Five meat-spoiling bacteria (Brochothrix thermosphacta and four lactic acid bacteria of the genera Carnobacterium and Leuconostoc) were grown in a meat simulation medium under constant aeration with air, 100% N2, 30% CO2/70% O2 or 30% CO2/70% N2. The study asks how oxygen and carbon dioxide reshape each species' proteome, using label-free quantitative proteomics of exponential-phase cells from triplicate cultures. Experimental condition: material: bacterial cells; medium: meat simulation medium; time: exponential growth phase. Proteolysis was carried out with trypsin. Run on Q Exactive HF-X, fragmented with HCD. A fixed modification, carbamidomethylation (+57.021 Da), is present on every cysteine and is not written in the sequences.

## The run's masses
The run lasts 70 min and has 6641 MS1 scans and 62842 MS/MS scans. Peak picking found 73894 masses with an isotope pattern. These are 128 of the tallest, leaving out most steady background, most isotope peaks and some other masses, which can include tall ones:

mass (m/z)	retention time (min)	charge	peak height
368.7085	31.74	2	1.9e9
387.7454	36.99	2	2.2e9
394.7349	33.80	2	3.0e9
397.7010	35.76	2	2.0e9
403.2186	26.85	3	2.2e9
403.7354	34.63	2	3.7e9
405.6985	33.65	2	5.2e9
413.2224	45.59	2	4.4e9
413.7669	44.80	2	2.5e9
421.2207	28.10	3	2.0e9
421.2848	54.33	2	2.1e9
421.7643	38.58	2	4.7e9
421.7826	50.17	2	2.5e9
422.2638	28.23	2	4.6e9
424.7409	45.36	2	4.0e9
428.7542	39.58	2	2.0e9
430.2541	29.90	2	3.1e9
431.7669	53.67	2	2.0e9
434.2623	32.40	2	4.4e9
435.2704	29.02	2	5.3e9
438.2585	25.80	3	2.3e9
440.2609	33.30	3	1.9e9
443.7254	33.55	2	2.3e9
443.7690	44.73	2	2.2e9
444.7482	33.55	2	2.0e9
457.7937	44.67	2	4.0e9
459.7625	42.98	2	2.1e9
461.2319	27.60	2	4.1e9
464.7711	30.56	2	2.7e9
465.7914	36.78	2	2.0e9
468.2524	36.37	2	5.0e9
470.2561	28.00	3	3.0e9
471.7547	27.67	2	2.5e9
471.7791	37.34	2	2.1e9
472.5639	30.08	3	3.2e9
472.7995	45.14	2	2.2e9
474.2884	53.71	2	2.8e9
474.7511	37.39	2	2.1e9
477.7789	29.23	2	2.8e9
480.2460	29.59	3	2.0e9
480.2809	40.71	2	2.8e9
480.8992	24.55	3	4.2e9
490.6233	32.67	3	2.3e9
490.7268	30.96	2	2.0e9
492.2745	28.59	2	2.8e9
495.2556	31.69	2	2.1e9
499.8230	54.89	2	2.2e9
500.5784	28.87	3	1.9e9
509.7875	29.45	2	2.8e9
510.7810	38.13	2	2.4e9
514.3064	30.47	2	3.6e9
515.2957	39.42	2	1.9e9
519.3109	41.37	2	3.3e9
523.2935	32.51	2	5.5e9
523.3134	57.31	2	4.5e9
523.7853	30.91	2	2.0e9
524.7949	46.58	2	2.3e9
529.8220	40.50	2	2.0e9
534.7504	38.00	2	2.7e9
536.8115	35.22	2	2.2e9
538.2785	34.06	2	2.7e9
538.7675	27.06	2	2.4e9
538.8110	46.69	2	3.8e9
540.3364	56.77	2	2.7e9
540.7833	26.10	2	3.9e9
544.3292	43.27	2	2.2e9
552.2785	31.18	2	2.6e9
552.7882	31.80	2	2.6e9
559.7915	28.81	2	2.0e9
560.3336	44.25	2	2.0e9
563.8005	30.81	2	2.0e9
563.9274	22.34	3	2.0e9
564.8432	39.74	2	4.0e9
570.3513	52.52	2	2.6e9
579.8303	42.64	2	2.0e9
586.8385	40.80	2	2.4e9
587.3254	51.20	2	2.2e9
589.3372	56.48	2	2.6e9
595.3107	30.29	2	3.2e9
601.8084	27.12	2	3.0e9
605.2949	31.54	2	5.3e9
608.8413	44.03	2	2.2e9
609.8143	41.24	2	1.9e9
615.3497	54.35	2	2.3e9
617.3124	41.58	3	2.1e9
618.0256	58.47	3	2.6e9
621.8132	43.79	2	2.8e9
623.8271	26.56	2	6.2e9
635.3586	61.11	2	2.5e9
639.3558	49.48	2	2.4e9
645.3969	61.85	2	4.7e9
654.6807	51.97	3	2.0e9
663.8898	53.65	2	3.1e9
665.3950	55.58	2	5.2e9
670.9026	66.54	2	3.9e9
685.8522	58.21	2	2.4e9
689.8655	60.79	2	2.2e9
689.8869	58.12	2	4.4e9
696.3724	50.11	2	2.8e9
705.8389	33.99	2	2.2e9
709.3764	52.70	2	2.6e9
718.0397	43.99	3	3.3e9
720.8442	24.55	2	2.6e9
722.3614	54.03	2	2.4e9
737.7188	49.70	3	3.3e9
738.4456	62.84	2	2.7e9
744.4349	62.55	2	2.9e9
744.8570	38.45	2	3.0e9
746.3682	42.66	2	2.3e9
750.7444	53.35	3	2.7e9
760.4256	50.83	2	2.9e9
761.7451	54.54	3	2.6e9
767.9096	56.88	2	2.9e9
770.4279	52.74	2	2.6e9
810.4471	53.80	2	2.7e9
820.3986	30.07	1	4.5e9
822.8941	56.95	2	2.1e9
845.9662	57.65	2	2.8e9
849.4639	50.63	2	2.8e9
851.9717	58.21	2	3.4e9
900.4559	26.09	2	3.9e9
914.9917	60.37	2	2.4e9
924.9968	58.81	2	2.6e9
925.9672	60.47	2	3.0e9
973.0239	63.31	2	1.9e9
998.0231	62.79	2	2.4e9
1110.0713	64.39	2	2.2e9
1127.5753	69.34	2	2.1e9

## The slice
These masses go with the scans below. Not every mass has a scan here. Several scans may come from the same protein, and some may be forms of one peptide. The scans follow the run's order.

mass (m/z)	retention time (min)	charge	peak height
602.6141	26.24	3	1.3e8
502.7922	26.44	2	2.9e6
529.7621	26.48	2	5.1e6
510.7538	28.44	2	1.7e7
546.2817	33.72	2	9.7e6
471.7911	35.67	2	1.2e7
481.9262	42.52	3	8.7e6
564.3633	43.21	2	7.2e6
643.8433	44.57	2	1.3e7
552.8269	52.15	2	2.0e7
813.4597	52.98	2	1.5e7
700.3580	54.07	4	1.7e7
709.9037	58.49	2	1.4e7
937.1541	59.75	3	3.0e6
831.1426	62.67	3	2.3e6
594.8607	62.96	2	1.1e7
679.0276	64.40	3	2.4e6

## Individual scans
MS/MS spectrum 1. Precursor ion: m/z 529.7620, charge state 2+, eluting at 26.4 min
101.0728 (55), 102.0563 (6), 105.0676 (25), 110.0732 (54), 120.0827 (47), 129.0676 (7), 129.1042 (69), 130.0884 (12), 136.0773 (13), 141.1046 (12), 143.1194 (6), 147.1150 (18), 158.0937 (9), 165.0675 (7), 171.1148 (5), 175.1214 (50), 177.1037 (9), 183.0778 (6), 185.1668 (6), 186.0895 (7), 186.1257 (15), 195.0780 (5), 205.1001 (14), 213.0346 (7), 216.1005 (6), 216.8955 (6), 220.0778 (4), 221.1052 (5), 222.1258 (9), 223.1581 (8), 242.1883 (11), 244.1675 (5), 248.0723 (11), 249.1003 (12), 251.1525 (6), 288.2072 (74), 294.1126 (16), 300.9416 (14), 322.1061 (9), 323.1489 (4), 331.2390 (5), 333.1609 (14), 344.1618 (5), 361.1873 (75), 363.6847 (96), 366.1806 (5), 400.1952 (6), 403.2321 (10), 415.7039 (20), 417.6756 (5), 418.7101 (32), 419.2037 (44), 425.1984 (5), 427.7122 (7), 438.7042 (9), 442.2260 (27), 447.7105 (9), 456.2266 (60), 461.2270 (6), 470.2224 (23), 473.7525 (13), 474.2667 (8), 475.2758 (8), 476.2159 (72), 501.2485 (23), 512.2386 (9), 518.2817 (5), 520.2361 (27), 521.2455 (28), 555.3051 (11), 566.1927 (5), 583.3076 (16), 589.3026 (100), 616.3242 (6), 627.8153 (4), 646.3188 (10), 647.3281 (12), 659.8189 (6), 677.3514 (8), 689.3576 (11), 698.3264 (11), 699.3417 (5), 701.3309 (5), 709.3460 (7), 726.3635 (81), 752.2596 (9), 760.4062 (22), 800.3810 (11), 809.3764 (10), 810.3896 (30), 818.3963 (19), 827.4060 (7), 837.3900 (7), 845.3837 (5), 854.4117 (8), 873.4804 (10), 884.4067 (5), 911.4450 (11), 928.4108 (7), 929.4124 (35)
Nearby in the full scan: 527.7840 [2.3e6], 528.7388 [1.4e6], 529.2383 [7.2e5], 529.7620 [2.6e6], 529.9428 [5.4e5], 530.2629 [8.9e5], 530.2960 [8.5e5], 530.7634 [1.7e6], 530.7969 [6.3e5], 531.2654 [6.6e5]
Peptide: FGQHIDGER
Match probability: 0.99
Source protein: ATP-dependent helicase/nuclease subunit A (addA, A0AAW9JRN0)
Peaks accounted for:
ion	m/z
y5	589.3026
y6^2+	363.6847
y6	726.3635
y3	361.1873
y4	476.2159
y8^2+	456.2266
Q immonium	101.0728
H immonium	110.0732
y1	175.1214
F immonium	120.0827
y7-NH3^2+	419.2037
y7-H2O^2+	418.7101
precursor-NH3^2+	521.2455
a4	442.2260
b4	470.2224
b5	583.3076
b3	333.1609
b2	205.1001
y8	911.4450
y1-NH3	158.0937
a2	177.1037
y8-NH3^2+	447.7105
int. HI-CO	223.1581
int. GQ	186.0895
y7^2+	427.7122
y7-NH3	837.3900
int. HI	251.1525
E immonium	102.0563
b8	884.4067
y3-NH3	344.1618
int. HID	366.1806
int. GQH	323.1489

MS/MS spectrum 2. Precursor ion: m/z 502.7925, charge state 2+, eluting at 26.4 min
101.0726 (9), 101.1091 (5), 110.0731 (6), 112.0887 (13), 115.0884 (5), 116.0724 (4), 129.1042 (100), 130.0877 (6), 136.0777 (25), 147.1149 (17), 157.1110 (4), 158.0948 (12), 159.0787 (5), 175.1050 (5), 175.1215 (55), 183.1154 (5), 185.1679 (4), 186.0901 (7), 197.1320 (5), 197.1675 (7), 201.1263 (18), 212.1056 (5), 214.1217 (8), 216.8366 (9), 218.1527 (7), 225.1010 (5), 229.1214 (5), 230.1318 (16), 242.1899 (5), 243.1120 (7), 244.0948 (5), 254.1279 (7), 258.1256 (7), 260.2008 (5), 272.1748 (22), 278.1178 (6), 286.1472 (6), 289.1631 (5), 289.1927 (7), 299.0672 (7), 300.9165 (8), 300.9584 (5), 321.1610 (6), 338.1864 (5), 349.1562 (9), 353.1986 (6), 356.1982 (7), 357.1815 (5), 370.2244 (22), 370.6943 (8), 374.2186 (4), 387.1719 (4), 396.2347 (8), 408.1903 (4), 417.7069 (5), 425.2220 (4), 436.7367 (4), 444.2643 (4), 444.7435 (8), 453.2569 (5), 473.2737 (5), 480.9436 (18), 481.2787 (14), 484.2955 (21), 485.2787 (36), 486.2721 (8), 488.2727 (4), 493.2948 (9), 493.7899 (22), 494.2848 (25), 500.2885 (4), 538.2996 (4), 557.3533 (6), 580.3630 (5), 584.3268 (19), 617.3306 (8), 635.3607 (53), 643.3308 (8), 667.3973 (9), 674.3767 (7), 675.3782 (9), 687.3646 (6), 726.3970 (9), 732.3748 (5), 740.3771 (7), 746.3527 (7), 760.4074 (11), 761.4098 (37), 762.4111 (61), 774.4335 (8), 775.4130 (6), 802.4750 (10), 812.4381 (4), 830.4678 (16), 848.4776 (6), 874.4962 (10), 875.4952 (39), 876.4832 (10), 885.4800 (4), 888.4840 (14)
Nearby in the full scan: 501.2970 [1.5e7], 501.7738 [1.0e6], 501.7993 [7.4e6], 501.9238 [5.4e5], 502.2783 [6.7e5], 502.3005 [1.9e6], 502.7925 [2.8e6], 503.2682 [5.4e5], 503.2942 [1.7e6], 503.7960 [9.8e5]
Peptide: VNRPISYR
Match probability: 0.99
Source protein: ATP-dependent helicase/nuclease subunit A (addA, A0AAW9JRN0)
Peaks accounted for:
ion	m/z
y1	175.1215
y5	635.3607
Y immonium	136.0777
b3	370.2244
precursor-H2O^2+	493.7899
b7	830.4678
y7-NH3	888.4840
R-NH3 immonium	112.0887
y1-NH3	158.0948
b6	667.3973
y6-NH3	774.4335
y6^2+	396.2347
b2	214.1217
y7-NH3^2+	444.7435
y2-NH3	321.1610
b3-NH3	353.1986
y2	338.1864
y7^2+	453.2569
b5	580.3630
y1-H2O	157.1110
y3-NH3	408.1903
y3	425.2220
y4	538.2996

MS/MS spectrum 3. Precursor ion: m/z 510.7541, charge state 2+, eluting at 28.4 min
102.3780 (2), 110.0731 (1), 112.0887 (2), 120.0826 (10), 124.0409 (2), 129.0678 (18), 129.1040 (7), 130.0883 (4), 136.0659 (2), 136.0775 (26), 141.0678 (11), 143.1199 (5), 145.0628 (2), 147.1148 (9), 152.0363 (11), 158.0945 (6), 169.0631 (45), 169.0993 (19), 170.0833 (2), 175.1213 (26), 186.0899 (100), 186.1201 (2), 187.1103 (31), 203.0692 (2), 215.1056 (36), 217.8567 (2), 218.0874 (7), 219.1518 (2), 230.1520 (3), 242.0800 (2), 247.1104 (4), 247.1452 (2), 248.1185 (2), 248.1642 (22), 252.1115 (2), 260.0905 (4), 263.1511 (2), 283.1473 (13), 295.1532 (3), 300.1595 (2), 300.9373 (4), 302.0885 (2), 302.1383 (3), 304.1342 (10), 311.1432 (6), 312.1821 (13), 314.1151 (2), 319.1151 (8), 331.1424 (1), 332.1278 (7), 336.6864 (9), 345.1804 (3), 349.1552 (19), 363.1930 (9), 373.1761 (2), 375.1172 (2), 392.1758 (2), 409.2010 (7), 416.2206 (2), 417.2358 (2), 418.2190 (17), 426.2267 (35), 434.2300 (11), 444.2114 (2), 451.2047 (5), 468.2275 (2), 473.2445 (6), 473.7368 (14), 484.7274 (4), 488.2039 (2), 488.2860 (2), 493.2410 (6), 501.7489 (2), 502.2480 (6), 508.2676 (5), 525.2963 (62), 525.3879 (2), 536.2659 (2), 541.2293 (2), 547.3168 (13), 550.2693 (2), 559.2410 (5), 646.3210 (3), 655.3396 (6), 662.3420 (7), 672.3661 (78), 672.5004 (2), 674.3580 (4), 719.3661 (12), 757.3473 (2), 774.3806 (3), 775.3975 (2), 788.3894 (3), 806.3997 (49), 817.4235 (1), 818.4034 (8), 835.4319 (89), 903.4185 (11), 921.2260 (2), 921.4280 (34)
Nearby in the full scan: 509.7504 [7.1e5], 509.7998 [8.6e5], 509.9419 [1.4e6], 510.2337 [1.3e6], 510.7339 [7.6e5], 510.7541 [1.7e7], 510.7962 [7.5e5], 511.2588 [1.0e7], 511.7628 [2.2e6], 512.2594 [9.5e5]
Peptide: VDSGDLADTK
Match probability: 0.99
Source protein: ATP-dependent helicase/nuclease subunit A (addA, A0AAW9JRN0)
Peaks accounted for:
ion	m/z
y8	806.3997
b2	215.1056
y9	921.4280
a2	187.1103
y2	248.1642
y5	547.3168
y7	719.3661
y9-H2O	903.4185
y4	434.2300
y3	363.1930
y1	147.1148
y1-H2O	129.1040
y6	662.3420
int. DSG	260.0905
y1-NH3	130.0883
y8-H2O	788.3894
y2-H2O	230.1520
b3	302.1383
y3-H2O	345.1804
int. SGDL	373.1761
precursor-H2O^2+	501.7489
int. DSGD	375.1172
int. DSG-H2O	242.0800
y4-H2O	416.2206
int. DLA	300.1595

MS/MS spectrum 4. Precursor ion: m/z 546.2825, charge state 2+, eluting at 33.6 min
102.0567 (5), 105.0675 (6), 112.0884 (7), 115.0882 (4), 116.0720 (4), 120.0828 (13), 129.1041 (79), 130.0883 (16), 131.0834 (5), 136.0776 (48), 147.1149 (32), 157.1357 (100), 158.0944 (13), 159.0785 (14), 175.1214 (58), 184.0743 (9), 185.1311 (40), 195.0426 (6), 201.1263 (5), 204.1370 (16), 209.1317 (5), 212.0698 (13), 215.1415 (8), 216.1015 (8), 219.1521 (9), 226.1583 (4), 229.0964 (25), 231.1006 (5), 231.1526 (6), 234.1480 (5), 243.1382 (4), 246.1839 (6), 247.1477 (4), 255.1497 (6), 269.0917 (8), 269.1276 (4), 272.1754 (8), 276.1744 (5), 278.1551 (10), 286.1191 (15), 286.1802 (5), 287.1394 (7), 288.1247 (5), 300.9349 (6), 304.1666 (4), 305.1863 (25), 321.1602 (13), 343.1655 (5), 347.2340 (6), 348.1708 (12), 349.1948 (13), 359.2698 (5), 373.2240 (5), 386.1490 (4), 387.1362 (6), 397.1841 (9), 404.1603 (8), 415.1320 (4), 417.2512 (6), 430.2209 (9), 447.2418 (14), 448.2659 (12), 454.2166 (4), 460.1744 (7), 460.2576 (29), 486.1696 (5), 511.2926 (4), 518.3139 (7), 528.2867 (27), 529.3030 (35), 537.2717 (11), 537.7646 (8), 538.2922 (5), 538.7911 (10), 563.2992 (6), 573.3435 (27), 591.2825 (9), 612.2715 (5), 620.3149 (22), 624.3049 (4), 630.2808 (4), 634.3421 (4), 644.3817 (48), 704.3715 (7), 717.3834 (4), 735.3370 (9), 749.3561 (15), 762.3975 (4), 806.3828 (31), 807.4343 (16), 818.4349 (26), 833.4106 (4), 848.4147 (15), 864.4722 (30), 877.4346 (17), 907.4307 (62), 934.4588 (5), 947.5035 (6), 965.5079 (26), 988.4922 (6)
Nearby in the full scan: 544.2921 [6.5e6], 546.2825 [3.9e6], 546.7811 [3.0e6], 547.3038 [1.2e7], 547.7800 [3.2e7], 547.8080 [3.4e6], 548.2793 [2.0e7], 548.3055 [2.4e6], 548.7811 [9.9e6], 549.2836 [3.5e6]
Peptide: AITGEGDVAMK
Match probability: 0.99
Source protein: ATP-dependent helicase/nuclease subunit A (addA, A0AAW9JRN0)
Peaks accounted for:
ion	m/z
a2	157.1357
y1-H2O	129.1041
y9	907.4307
b2	185.1311
y1	147.1149
y8	806.3828
y6	620.3149
y1-NH3	130.0883
y7	749.3561
y3	349.1948
y4	448.2659
precursor-H2O^2+	537.2717
y2	278.1551
precursor-NH3^2+	537.7646
int. TGE	288.1247
b3	286.1802
E immonium	102.0567
int. GDVA	343.1655
y9^2+	454.2166

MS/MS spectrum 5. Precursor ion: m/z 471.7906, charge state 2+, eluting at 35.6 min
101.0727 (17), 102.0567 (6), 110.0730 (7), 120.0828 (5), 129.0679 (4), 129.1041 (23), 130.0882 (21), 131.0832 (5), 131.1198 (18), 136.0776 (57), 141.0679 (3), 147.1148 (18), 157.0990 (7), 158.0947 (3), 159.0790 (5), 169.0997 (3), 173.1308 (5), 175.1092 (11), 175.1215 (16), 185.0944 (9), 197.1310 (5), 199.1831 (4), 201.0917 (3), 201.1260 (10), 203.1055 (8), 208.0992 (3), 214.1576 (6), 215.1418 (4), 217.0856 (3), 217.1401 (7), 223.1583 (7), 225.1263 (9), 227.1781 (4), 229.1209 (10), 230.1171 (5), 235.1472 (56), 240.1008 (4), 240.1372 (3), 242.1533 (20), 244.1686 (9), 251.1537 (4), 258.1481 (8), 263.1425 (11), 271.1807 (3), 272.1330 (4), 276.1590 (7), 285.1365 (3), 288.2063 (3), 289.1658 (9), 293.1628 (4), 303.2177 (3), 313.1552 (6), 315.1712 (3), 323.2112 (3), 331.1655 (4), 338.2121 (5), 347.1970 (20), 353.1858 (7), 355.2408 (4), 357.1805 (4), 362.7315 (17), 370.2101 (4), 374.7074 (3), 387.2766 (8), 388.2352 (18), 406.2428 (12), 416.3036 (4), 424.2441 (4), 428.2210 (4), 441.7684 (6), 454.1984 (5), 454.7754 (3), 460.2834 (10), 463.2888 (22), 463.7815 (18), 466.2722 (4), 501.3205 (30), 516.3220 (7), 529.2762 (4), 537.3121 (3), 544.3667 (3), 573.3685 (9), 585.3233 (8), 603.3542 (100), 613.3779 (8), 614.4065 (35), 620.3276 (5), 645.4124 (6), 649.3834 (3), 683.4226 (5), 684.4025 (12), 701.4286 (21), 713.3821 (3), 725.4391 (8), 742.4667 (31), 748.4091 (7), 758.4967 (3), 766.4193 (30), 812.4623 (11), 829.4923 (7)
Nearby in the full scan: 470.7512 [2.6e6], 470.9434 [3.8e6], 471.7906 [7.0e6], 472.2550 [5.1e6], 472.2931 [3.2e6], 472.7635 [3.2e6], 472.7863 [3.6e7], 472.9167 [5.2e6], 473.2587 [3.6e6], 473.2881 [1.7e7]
Peptide: IQQLIAEK
Match probability: 0.99
Source protein: ATP-dependent helicase/nuclease subunit A (addA, A0AAW9JRN0)
Peaks accounted for:
ion	m/z
y1-H2O	129.1041
y1-NH3	130.0882
y6	701.4286
y3	347.1970
b2	242.1533
y1	147.1148
Q immonium	101.0727
y6-NH3	684.4025
y7-H2O^2+	406.2428
y7-NH3	812.4623
y4	460.2834
y5	573.3685
b2-NH3	225.1263
y2-H2O	258.1481
y7	829.4923
y2	276.1590
b3-NH3	353.1858
a2	214.1576
E immonium	102.0567
y6-H2O	683.4226
b3	370.2101
b4-NH3	466.2722

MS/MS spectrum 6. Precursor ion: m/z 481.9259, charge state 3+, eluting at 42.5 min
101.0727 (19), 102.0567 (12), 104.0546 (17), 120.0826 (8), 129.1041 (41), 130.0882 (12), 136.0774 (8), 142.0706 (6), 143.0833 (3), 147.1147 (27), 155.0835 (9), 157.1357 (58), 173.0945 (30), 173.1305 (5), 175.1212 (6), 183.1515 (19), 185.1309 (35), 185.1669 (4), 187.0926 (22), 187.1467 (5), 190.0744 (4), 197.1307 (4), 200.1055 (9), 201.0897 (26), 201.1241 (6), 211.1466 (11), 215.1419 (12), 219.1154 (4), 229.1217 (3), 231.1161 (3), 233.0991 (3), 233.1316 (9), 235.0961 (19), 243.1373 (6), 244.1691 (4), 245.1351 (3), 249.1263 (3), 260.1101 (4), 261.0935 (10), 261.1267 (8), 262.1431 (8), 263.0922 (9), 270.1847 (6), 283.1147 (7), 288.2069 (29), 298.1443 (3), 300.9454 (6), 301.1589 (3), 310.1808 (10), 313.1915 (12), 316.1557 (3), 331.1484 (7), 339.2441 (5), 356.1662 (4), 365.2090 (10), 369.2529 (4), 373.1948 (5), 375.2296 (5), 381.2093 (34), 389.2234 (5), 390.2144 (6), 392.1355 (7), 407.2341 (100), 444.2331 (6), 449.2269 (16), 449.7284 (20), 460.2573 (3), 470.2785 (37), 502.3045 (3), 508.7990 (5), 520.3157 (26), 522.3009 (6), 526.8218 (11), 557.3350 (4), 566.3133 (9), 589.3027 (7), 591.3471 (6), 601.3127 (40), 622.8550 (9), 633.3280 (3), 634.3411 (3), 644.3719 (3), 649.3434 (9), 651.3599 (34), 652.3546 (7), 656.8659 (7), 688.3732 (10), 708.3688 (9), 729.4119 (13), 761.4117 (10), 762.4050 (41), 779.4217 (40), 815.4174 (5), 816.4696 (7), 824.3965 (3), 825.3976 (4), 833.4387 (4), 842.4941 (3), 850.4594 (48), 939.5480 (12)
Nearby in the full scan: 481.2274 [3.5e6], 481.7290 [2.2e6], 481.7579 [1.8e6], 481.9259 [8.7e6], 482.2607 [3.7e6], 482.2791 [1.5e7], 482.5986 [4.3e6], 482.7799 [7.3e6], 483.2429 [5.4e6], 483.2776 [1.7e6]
Peptide: MMELPIKPQNSR
Match probability: 0.98
Source protein: ATP-dependent helicase/nuclease subunit A (addA, A0AAW9JRN0)
Peaks accounted for:
ion	m/z
y5	601.3127
y8^2+	470.2785
Q immonium	101.0727
a2	235.0961
M immonium	104.0546
y6	729.4119
y8	939.5480
E immonium	102.0567
y9^2+	526.8218
y6^2+	365.2090
b2	263.0922
b3	392.1355
y11^2+	656.8659
y1	175.1212
y10^2+	591.3471
y7	842.4941
y5^2+	301.1589
Further peaks fit a co-eluting peptide: LAQMLPYK, 2+, precursor 482.28. Ions: y1 147.1147, b2 185.1309, y2 310.1808, b3 313.1915, y3 407.2341, b4 444.2331, y5 651.3599, y6 779.4217, y7 850.4594

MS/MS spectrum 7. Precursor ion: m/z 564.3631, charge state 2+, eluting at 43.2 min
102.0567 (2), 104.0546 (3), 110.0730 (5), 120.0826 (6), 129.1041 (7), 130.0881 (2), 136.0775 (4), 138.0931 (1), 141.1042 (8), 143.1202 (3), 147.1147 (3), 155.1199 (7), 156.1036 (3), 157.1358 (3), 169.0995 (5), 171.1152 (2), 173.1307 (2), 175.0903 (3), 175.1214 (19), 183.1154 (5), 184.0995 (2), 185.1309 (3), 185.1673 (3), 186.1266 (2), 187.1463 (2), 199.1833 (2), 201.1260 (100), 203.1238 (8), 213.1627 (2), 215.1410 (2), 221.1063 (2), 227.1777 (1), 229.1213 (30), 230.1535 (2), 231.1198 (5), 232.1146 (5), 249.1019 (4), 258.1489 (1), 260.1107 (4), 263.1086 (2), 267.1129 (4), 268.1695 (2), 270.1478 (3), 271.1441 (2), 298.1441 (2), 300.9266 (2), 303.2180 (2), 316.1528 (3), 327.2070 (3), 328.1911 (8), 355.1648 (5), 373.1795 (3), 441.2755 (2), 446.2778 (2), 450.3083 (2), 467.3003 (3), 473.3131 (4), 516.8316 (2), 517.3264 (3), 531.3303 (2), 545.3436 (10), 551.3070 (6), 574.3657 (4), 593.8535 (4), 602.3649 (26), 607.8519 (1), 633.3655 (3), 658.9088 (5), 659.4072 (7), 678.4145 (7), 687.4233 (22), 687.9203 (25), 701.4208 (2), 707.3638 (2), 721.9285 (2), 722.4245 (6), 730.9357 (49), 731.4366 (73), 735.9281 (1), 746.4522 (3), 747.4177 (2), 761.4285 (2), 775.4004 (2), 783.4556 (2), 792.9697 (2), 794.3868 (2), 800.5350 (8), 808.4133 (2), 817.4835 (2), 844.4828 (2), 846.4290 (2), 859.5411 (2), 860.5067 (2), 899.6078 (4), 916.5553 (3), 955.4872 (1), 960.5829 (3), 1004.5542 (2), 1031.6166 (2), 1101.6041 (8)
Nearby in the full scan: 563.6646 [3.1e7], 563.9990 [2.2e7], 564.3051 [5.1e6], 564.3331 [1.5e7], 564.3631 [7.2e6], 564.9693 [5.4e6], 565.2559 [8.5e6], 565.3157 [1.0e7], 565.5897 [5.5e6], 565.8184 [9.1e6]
Peptide: DIVLLTPTKK
Match probability: 0.98
Source protein: ATP-dependent helicase/nuclease subunit A (addA, A0AAW9JRN0)
Peaks accounted for:
ion	m/z
a2	201.1260
b2	229.1213
y7	800.5350
b3	328.1911
y1-H2O	129.1041
y4	473.3131
y8	899.6078
y5	574.3657
y1	147.1147
int. PTK	327.2070
y1-NH3	130.0881
y8^2+	450.3083
b4	441.2755

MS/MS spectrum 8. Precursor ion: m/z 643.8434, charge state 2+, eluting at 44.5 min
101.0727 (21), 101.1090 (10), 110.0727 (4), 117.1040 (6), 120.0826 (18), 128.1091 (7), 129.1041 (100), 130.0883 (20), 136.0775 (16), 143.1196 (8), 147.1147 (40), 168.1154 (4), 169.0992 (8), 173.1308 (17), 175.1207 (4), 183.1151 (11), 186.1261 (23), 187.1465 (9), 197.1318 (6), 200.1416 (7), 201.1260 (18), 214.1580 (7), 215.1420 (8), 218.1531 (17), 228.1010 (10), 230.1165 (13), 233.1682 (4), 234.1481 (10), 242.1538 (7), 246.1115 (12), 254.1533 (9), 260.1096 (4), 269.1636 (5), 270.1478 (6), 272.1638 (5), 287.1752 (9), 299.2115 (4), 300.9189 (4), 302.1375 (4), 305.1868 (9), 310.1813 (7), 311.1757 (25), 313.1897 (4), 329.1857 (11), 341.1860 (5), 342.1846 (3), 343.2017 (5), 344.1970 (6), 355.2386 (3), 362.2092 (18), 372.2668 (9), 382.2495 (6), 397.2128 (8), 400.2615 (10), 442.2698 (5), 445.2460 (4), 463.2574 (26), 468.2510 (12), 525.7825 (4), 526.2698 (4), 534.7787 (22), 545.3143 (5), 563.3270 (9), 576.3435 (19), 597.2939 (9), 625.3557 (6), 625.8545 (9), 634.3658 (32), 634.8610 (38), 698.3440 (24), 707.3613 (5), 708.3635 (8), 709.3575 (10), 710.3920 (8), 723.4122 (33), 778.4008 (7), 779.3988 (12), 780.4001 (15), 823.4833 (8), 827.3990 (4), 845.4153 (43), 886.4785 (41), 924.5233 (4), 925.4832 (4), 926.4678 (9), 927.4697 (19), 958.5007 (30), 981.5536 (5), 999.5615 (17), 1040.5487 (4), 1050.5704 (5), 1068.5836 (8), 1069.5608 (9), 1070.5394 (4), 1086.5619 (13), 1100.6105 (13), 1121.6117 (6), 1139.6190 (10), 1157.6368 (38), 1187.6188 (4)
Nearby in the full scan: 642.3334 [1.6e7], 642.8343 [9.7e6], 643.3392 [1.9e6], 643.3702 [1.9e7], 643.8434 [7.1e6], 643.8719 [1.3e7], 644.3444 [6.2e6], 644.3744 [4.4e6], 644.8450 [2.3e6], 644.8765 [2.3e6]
Peptide: VTQLFTEAYSK
Match probability: 0.99
Source protein: ATP-dependent helicase/nuclease subunit A (addA, A0AAW9JRN0)
Peaks accounted for:
ion	m/z
y1-H2O	129.1041
y7	845.4153
y1	147.1147
y8	958.5007
b3-H2O	311.1757
y6	698.3440
y9-H2O^2+	534.7787
Q immonium	101.0727
y1-NH3	130.0883
F immonium	120.0826
b2	201.1260
a2	173.1308
Y immonium	136.0775
y9	1086.5619
y4	468.2510
b2-H2O	183.1151
b3	329.1857
K immonium	101.1090
y2	234.1481
y5	597.2939
y3	397.2128
int. TQL	343.2017
b4	442.2698
y10	1187.6188
int. TEA	302.1375
y7-H2O	827.3990
Further peaks fit a co-eluting peptide: KGTLYFLTGSAK, 2+, precursor 643.37. Ions: b2 186.1261, y2 218.1531, b3 287.1752, y3 305.1868, y4 362.2092, b4 400.2615, y5 463.2574, b5 563.3270, y6 576.3435, b6 710.3920, y7 723.4122, b7 823.4833, y8 886.4785, b9 981.5536, y9 999.5615, b10 1068.5836, y10 1100.6105, b11 1139.6190, y11 1157.6368

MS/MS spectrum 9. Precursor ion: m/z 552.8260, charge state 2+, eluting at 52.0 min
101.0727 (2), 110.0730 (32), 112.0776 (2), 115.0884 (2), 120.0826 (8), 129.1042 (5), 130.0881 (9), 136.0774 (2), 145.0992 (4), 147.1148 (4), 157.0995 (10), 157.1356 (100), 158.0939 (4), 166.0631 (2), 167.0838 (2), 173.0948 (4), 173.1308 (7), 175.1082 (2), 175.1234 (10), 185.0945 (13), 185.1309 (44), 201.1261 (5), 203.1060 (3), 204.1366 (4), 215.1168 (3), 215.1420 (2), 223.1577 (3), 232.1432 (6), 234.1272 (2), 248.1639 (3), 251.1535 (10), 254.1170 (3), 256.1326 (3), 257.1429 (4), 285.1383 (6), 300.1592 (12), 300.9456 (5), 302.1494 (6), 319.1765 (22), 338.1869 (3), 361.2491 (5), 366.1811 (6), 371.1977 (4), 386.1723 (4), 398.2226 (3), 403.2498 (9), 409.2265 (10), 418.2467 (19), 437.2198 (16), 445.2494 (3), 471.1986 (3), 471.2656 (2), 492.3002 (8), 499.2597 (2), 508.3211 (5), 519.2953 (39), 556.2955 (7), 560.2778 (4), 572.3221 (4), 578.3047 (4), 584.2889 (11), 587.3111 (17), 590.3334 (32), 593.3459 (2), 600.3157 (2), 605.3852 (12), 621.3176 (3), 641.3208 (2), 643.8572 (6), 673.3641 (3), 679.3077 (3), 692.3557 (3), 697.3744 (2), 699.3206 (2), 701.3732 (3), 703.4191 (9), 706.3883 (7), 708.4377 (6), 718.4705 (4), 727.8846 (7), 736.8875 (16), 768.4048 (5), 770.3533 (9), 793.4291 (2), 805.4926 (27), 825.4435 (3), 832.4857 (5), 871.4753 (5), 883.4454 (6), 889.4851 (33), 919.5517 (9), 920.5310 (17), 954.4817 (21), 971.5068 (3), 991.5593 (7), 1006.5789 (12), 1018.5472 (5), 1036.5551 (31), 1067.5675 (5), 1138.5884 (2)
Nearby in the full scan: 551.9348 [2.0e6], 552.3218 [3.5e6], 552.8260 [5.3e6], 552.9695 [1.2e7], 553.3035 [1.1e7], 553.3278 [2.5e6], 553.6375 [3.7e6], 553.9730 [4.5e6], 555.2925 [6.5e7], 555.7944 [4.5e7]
Peptide: LADPSLFLTK
Match probability: 0.99
Source protein: ATP-dependent helicase/nuclease subunit A (addA, A0AAW9JRN0)
Peaks accounted for:
ion	m/z
a2	157.1356
b2	185.1309
y7	805.4926
b3	300.1592
y7^2+	403.2498
y1-NH3	130.0881
F immonium	120.0826
y9	991.5593
y6	708.4377
y1-H2O	129.1042
y3	361.2491
y4	508.3211
y1	147.1148
y2	248.1639
int. PSLF	445.2494
Further peaks fit a co-eluting peptide: ALADLHFGEIATVSGR, 3+, precursor 552.97. Ions: y2 232.1432, y3 319.1765, b4 371.1977, y4 418.2467, y5 519.2953, y6 590.3334, y7 703.4191, y9 889.4851, b9 954.4817, y10 1036.5551, b10 1067.5675

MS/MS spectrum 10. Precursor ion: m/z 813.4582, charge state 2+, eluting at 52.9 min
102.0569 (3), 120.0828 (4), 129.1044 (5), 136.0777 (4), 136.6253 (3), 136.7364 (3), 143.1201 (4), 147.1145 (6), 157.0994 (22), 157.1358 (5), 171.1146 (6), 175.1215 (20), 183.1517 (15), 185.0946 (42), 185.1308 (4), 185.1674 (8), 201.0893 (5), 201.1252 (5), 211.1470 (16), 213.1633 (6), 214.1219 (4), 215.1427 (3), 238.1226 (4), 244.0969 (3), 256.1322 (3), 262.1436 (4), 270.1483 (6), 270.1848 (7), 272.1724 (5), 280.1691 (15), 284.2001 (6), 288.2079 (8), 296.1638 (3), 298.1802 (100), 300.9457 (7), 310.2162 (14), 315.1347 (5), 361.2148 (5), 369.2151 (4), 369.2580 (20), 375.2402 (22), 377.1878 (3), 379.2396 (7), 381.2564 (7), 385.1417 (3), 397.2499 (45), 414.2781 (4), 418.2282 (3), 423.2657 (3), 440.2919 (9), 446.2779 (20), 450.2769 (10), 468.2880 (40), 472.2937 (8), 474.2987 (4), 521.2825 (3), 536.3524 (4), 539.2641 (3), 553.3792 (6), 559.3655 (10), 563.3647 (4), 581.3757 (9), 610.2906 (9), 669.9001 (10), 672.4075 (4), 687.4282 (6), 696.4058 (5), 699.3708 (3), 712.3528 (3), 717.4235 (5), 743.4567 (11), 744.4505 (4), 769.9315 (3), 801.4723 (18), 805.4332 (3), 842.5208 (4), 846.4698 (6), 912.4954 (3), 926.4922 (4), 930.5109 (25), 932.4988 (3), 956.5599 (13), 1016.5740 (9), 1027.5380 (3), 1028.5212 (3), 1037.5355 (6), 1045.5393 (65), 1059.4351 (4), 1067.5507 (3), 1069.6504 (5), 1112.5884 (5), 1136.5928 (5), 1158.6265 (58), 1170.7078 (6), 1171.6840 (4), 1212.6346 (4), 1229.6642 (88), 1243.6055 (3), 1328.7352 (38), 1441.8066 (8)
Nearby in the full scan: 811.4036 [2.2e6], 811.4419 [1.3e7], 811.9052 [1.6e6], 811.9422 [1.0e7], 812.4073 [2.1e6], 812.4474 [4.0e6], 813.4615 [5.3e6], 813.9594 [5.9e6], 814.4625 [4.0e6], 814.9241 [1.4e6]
Peptide: SPIVALDENQLASIR
Match probability: 0.99
Source protein: ATP-dependent helicase/nuclease subunit A (addA, A0AAW9JRN0)
Peaks accounted for:
ion	m/z
b3	298.1802
y11	1229.6642
y9	1045.5393
y10	1158.6265
b4	397.2499
b2	185.0946
b5	468.2880
y12	1328.7352
y8	930.5109
y3	375.2402
a2	157.0994
y1	175.1215
y4	446.2779
y7	801.4723
int. PI	211.1470
int. PI-CO	183.1517
b3-H2O	280.1691
int. PIV	310.2162
b5-H2O	450.2769
y5	559.3655
a5	440.2919
b6	581.3757
int. IV-CO	185.1674
y2	288.2079
a3	270.1848
b4-H2O	379.2396
int. PIVA	381.2564
int. IV	213.1633
int. IVA	284.2001
y6	687.4282
int. VA	171.1146
a6	553.3792
int. SI	201.1252
b7	696.4058
int. AL-CO	157.1358
b6-H2O	563.3647
int. VA-CO	143.1201
y11-NH3	1212.6346
int. AL	185.1308
y9-NH3	1028.5212
int. EN	244.0969
y8-H2O	912.4954
y9-H2O	1027.5380
b10	1067.5507
E immonium	102.0569

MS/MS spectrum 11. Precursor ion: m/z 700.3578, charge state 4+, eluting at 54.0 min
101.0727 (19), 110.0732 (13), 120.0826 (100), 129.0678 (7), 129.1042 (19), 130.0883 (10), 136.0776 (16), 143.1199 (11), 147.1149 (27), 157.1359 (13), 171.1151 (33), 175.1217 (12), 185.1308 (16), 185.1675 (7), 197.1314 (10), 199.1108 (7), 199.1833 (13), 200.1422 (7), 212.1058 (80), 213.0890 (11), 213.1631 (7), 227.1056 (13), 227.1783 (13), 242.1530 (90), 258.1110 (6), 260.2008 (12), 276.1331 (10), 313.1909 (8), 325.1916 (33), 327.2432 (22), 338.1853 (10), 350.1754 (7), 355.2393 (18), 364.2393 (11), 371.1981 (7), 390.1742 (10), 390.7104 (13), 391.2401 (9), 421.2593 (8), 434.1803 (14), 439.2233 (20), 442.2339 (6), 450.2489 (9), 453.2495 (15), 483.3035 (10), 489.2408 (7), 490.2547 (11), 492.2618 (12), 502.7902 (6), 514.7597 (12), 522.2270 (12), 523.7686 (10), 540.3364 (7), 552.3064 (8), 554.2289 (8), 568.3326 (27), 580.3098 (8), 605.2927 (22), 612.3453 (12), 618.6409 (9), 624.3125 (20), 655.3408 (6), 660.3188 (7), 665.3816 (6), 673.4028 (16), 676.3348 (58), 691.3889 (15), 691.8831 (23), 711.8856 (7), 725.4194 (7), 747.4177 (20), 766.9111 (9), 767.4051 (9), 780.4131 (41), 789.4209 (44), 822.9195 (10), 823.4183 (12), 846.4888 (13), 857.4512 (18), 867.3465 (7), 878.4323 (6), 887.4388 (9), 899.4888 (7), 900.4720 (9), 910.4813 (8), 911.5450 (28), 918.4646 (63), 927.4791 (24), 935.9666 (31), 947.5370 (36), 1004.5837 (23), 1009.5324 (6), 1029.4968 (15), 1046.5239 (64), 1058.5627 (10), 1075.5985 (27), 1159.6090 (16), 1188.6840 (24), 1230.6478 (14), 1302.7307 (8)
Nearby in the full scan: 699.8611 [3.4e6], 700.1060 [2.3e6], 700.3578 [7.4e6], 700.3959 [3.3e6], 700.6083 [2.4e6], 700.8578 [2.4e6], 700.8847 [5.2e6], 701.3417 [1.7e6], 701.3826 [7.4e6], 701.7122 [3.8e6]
Peptide: LIHGFPDFPETNCHQPELLIYEK as its M+1 isotope
Match probability: 0.99
Source protein: ATP-dependent helicase/nuclease subunit A (addA, A0AAW9JRN0)
Peaks accounted for:
ion	m/z
F immonium	120.0826
b12-NH3^2+	676.3348
b7	780.4131
y15^2+	935.9666
y1	147.1149
b5	568.3326
b8	927.4791
y8	1004.5837
y3	439.2233
y15^3+	624.3125
y1-H2O	129.1042
Q immonium	101.0727
Y immonium	136.0776
b7^2+	390.7104
b2	227.1783
a2	199.1833
H immonium	110.0732
y13^2+ M+1	823.4183
b3	364.2393
y13^2+	822.9195
y1-NH3	130.0883
y14^2+	887.4388
b4	421.2593
y4	552.3064
a8	899.4888
a5	540.3364
b6	665.3816
y8^2+	502.7902
y14-H2O^2+	878.4323

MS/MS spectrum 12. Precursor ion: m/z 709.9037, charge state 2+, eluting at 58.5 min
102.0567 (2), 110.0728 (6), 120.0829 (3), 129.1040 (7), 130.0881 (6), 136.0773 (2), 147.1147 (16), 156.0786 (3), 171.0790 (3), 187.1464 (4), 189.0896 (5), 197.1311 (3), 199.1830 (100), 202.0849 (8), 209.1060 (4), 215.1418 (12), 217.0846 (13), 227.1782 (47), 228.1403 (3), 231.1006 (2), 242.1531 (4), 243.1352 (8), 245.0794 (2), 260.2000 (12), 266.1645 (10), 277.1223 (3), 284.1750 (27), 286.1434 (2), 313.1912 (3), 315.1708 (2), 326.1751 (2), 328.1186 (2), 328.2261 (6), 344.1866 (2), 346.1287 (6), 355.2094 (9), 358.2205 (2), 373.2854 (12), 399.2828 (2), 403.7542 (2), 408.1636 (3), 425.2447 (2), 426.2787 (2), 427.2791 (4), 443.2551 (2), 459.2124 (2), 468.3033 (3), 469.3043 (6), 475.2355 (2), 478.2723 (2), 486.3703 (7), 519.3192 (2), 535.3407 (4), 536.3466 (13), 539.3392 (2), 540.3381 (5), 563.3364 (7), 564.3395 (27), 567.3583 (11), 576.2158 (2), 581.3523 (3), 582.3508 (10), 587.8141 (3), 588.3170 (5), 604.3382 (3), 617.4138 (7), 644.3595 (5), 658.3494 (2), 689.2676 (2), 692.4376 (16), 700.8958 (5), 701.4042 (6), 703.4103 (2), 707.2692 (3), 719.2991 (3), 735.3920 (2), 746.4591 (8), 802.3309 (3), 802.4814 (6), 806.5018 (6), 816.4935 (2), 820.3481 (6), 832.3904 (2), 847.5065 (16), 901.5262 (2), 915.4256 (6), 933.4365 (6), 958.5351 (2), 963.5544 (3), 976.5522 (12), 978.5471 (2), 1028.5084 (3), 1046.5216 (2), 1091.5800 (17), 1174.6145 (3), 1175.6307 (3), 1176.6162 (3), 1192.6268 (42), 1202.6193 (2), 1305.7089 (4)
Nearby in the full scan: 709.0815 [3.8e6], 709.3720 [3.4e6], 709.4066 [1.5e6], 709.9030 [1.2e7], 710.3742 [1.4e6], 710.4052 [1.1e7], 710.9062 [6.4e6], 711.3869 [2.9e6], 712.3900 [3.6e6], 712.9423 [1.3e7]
Peptide: LLTDETEMLLLK
Match probability: 0.99
Source protein: ATP-dependent helicase/nuclease subunit A (addA, A0AAW9JRN0)
Peaks accounted for:
ion	m/z
a2	199.1830
b2	227.1782
y10	1192.6268
y9	1091.5800
y7	847.5065
y1	147.1147
int. TD	217.0846
int. LT	215.1418
y2	260.2000
y3	373.2854
y8	976.5522
y6	746.4591
y5	617.4138
y4	486.3703
y1-H2O	129.1040
y1-NH3	130.0881
int. TDE	346.1287
b8	933.4365
b3	328.2261
b8-H2O	915.4256
y11-H2O^2+	644.3595
precursor-H2O^2+	700.8958
int. TD-CO	189.0896
int. LT-CO	187.1464
y11	1305.7089
int. LT-H2O	197.1311
y10-H2O^2+	587.8141
y10-H2O	1174.6145
b9-H2O	1028.5084
int. DE	245.0794
int. LTDE	459.2124
int. TDE-H2O	328.1186
b4-H2O	425.2447
b9	1046.5216
E immonium	102.0567
y8-H2O	958.5351
b4	443.2551
int. ET	231.1006
int. MLL	358.2205

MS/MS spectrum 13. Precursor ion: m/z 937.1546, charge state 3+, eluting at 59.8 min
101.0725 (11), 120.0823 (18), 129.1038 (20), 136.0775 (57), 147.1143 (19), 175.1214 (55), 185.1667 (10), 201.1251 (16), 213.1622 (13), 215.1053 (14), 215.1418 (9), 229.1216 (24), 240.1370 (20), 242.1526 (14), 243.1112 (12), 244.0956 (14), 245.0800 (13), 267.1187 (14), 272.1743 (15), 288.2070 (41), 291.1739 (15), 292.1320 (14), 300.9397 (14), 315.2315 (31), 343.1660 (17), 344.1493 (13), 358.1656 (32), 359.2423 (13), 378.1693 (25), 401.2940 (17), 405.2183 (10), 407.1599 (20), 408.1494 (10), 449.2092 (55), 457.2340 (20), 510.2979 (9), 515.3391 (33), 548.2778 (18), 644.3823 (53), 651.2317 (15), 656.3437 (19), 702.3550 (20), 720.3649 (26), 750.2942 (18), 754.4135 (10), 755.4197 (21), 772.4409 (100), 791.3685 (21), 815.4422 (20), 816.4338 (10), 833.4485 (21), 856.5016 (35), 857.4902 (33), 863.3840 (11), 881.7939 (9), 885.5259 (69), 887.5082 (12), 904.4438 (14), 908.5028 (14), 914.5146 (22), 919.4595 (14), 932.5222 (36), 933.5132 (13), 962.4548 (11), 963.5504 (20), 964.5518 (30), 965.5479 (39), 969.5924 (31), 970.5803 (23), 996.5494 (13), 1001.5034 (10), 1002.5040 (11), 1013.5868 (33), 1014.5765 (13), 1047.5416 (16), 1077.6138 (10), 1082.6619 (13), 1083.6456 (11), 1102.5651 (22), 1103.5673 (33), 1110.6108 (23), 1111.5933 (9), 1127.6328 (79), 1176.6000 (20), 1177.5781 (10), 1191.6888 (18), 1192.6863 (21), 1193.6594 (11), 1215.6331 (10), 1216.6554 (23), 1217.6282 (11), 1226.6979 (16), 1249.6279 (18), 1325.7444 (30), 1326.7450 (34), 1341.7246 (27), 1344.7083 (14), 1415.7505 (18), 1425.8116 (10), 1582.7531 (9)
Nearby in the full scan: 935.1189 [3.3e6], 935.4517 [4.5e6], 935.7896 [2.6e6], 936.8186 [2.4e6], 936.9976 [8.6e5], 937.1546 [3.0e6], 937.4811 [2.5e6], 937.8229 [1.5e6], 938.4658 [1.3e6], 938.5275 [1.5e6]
Peptide: EKFSEVLVDEYQDVNQLQENIIR as its M+1 isotope
Match probability: 0.99
Source protein: ATP-dependent helicase/nuclease subunit A (addA, A0AAW9JRN0)
Peaks accounted for:
ion	m/z
y6	772.4409
y9	1127.6328
y7	885.5259
Y immonium	136.0775
y1	175.1214
y5	644.3823
y2	288.2070
b8	932.5222
y4	515.3391
y8	1013.5868
y11	1341.7246
b6	720.3649
int. EV	229.1216
y9-NH3	1110.6108
b8-H2O	914.5146
y6-NH3	755.4197
b7	833.4485
int. YQD	407.1599
b6-H2O	702.3550
b2-H2O	240.1370
b7-H2O	815.4422
b10	1176.6000
int. LVDE	457.2340
F immonium	120.0823
y3	401.2940
int. QDV	343.1660
int. EV-CO	201.1251
y10	1226.6979
b9	1047.5416
int. QL	242.1526
int. VD	215.1053
int. QD	244.0956
int. YQ	292.1320
int. VL	213.1622
y8-NH3	996.5494
int. VDE	344.1493
int. DE	245.0800
int. NQ	243.1112
b16^2+	962.4548
Q immonium	101.0725
b3	405.2183
int. VL-CO	185.1667
b7-NH3	816.4338
b13	1582.7531

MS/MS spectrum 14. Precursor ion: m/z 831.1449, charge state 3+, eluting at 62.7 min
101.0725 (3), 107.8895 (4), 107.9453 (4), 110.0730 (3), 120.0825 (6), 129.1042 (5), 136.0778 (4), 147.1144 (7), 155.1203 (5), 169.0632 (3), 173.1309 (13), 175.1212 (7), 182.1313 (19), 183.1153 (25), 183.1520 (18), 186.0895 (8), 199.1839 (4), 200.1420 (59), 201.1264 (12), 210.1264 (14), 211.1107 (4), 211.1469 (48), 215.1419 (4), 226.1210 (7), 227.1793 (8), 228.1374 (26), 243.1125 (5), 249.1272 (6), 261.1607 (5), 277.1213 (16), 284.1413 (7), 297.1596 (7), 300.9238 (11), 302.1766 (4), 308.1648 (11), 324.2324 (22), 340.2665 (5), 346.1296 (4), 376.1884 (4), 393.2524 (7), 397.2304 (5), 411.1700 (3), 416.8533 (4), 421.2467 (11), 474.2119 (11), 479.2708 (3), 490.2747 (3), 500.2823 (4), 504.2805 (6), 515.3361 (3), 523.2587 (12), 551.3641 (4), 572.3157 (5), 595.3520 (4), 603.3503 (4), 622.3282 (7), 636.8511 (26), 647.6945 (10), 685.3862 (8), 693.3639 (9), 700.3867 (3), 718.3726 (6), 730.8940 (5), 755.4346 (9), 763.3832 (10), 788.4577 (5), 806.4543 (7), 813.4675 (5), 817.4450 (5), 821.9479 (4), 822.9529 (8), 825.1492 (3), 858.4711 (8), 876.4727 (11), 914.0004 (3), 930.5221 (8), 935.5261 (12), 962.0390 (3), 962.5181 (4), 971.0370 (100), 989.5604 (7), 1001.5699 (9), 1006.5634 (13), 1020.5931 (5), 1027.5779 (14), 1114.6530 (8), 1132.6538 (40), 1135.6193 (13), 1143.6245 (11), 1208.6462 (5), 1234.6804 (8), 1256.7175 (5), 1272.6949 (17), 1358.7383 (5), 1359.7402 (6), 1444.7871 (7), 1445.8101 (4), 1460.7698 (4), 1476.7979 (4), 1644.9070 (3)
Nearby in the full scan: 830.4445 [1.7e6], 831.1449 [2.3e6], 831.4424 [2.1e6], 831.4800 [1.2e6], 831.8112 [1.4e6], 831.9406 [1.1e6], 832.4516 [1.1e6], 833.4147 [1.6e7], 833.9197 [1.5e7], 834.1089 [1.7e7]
Peptide: QVPLLPQASISTLHAFCLQVIR
Match probability: 0.99
Source protein: ATP-dependent helicase/nuclease subunit A (addA, A0AAW9JRN0)
Peaks accounted for:
ion	m/z
y17^2+	971.0370
a2	200.1420
y20^2+	1132.6538
b2	228.1374
int. PLL	324.2324
y18^2+	1027.5779
b2-H2O	210.1264
y8	1006.5634
y7	935.5261
b3-NH3	308.1648
y9	1143.6245
b4-NH3	421.2467
y20^3+	755.4346
y15^2+	858.4711
y14^2+	822.9529
y12	1444.7871
y1	175.1212
int. PQA	297.1596
F immonium	120.0825
y6	788.4577
y10	1256.7175
y9^2+	572.3157
b2-NH3	211.1107
y17-NH3^2+	962.5181
int. IST	302.1766
b5	551.3641
a1	101.0725
precursor-H2O^3+	825.1492
H immonium	110.0730
y4	515.3361
y14	1644.9070
y17-H2O^2+	962.0390
y16-NH3^2+	914.0004

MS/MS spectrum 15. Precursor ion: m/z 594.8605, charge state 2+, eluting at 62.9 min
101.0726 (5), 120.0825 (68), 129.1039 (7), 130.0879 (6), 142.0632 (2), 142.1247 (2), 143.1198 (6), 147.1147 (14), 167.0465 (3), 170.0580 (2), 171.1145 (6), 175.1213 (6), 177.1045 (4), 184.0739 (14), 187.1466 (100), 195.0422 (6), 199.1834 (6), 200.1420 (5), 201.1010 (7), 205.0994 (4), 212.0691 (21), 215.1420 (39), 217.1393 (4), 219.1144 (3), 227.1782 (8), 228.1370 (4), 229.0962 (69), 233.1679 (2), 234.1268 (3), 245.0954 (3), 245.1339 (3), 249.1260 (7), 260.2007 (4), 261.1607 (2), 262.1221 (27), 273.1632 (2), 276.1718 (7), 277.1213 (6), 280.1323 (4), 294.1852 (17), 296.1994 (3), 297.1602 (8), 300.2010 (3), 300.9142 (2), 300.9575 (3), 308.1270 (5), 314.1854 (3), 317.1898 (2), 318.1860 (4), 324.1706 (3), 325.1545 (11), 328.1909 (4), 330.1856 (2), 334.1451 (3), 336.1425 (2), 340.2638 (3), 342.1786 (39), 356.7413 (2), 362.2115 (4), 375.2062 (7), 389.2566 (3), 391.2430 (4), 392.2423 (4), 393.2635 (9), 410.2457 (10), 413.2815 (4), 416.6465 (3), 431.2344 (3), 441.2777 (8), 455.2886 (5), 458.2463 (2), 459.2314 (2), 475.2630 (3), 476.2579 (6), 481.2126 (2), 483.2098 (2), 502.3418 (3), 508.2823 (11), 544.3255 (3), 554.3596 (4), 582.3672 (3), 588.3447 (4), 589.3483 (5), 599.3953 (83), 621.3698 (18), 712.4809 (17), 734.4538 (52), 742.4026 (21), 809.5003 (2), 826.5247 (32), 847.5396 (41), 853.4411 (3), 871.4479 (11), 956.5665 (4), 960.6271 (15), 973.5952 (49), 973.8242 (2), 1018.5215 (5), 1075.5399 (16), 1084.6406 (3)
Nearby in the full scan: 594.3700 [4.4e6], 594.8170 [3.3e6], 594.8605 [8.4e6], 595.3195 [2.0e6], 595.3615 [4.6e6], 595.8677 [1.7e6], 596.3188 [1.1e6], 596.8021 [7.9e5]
Peptide: NNLILLDVFK
Match probability: 0.99
Source protein: ATP-dependent helicase/nuclease subunit A (addA, A0AAW9JRN0)
Peaks accounted for:
ion	m/z
b2	229.0962
F immonium	120.0825
y6	734.4538
y7	847.5396
b3	342.1786
b2-NH3	212.0691
y5	621.3698
y2	294.1852
y8	960.6271
y1	147.1147
b3-NH3	325.1545
y4	508.2823
int. LLDV	441.2777
y1-H2O	129.1039
a2	201.1010
y2-H2O	276.1718
y1-NH3	130.0879
int. ILLD	455.2886
int. LDV	328.1909
a3	314.1854
int. LIL	340.2638
b3-H2O	324.1706
int. LDVF	475.2630
Further peaks fit a co-eluting peptide: LGFEFGFMIK, 2+, precursor 594.82. Ions: b2 171.1145, y2 260.2007, b3 318.1860, y3 391.2430, y6 742.4026, y7 871.4479, y8 1018.5215, y9 1075.5399

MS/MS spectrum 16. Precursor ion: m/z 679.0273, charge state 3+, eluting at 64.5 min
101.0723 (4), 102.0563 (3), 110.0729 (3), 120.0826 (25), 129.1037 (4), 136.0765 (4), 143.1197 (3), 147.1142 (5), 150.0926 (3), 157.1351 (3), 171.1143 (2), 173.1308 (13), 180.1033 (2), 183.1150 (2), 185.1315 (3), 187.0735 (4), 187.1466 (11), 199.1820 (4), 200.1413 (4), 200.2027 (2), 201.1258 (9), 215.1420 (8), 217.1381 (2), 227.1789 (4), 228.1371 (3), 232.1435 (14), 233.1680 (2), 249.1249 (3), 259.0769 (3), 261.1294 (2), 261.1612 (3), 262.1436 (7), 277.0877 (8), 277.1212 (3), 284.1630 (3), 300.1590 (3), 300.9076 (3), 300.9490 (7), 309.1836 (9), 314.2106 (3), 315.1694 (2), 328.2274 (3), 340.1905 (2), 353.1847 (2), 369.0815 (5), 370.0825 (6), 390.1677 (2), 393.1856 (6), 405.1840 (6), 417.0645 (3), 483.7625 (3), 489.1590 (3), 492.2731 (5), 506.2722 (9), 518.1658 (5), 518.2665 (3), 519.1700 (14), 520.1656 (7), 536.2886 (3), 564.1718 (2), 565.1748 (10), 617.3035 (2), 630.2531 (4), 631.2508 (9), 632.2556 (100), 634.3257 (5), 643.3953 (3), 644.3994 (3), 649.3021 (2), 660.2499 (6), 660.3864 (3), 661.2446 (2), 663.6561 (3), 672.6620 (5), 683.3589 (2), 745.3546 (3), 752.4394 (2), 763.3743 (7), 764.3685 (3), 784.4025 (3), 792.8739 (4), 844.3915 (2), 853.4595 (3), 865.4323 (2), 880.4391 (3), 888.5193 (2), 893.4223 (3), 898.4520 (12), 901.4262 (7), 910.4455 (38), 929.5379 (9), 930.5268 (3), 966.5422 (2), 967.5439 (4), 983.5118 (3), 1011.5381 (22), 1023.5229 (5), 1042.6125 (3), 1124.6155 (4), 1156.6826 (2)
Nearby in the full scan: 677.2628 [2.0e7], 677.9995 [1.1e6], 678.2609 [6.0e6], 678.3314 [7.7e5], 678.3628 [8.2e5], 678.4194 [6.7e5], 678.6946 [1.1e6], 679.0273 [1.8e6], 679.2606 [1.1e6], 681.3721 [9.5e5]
Peptide: GEVLHFTNLIFEQLMDK as its M+1 isotope
Match probability: 0.99
Source protein: ATP-dependent helicase/nuclease subunit A (addA, A0AAW9JRN0)
Peaks accounted for:
ion	m/z
y7	910.4455
F immonium	120.0826
b9	1011.5381
b8	898.4520
y4	506.2722
y6	763.3743
y2	262.1436
int. FEQ	405.1840
y3	393.1856
y1	147.1142
y5	634.3257
y8	1023.5229
y1-H2O	129.1037
b10	1124.6155
Q immonium	101.0723
b2	187.0735
int. IFEQ	518.2665
E immonium	102.0563
b5	536.2886
b8-H2O	880.4391
y6-H2O	745.3546
b7	784.4025
y7-NH3	893.4223
H immonium	110.0729
b6	683.3589
y5-NH3	617.3035

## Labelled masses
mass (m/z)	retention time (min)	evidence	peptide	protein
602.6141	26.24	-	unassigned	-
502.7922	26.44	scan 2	VNRPISYR	addA
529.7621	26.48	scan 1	FGQHIDGER	addA
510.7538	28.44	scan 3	VDSGDLADTK	addA
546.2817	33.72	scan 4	AITGEGDVAMK	addA
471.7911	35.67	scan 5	IQQLIAEK	addA
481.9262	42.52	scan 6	MMELPIKPQNSR	addA
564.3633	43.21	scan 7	DIVLLTPTKK	addA
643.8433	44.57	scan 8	VTQLFTEAYSK	addA
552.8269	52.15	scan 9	LADPSLFLTK	addA
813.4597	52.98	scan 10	SPIVALDENQLASIR	addA
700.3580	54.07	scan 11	LIHGFPDFPETNCHQPELLIYEK as its M+1 isotope	addA
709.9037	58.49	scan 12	LLTDETEMLLLK	addA
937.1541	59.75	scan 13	EKFSEVLVDEYQDVNQLQENIIR as its M+1 isotope	addA
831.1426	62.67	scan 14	QVPLLPQASISTLHAFCLQVIR	addA
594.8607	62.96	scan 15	NNLILLDVFK	addA
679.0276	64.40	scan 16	GEVLHFTNLIFEQLMDK as its M+1 isotope	addA

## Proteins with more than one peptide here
- Scans 1, 2, 3, 4, 5, 6, 7, 8, 9, 10, 11, 12, 13, 14, 15 and 16: 16 peptides of ATP-dependent helicase/nuclease subunit A (addA, A0AAW9JRN0). These scans cover residues 1-12, 83-93, 99-120, 134-145, 210-219, 355-365, 405-427, 454-463, 467-475, 486-502, 515-537, 572-579, 589-616 and 661-675 of its 1262 residues.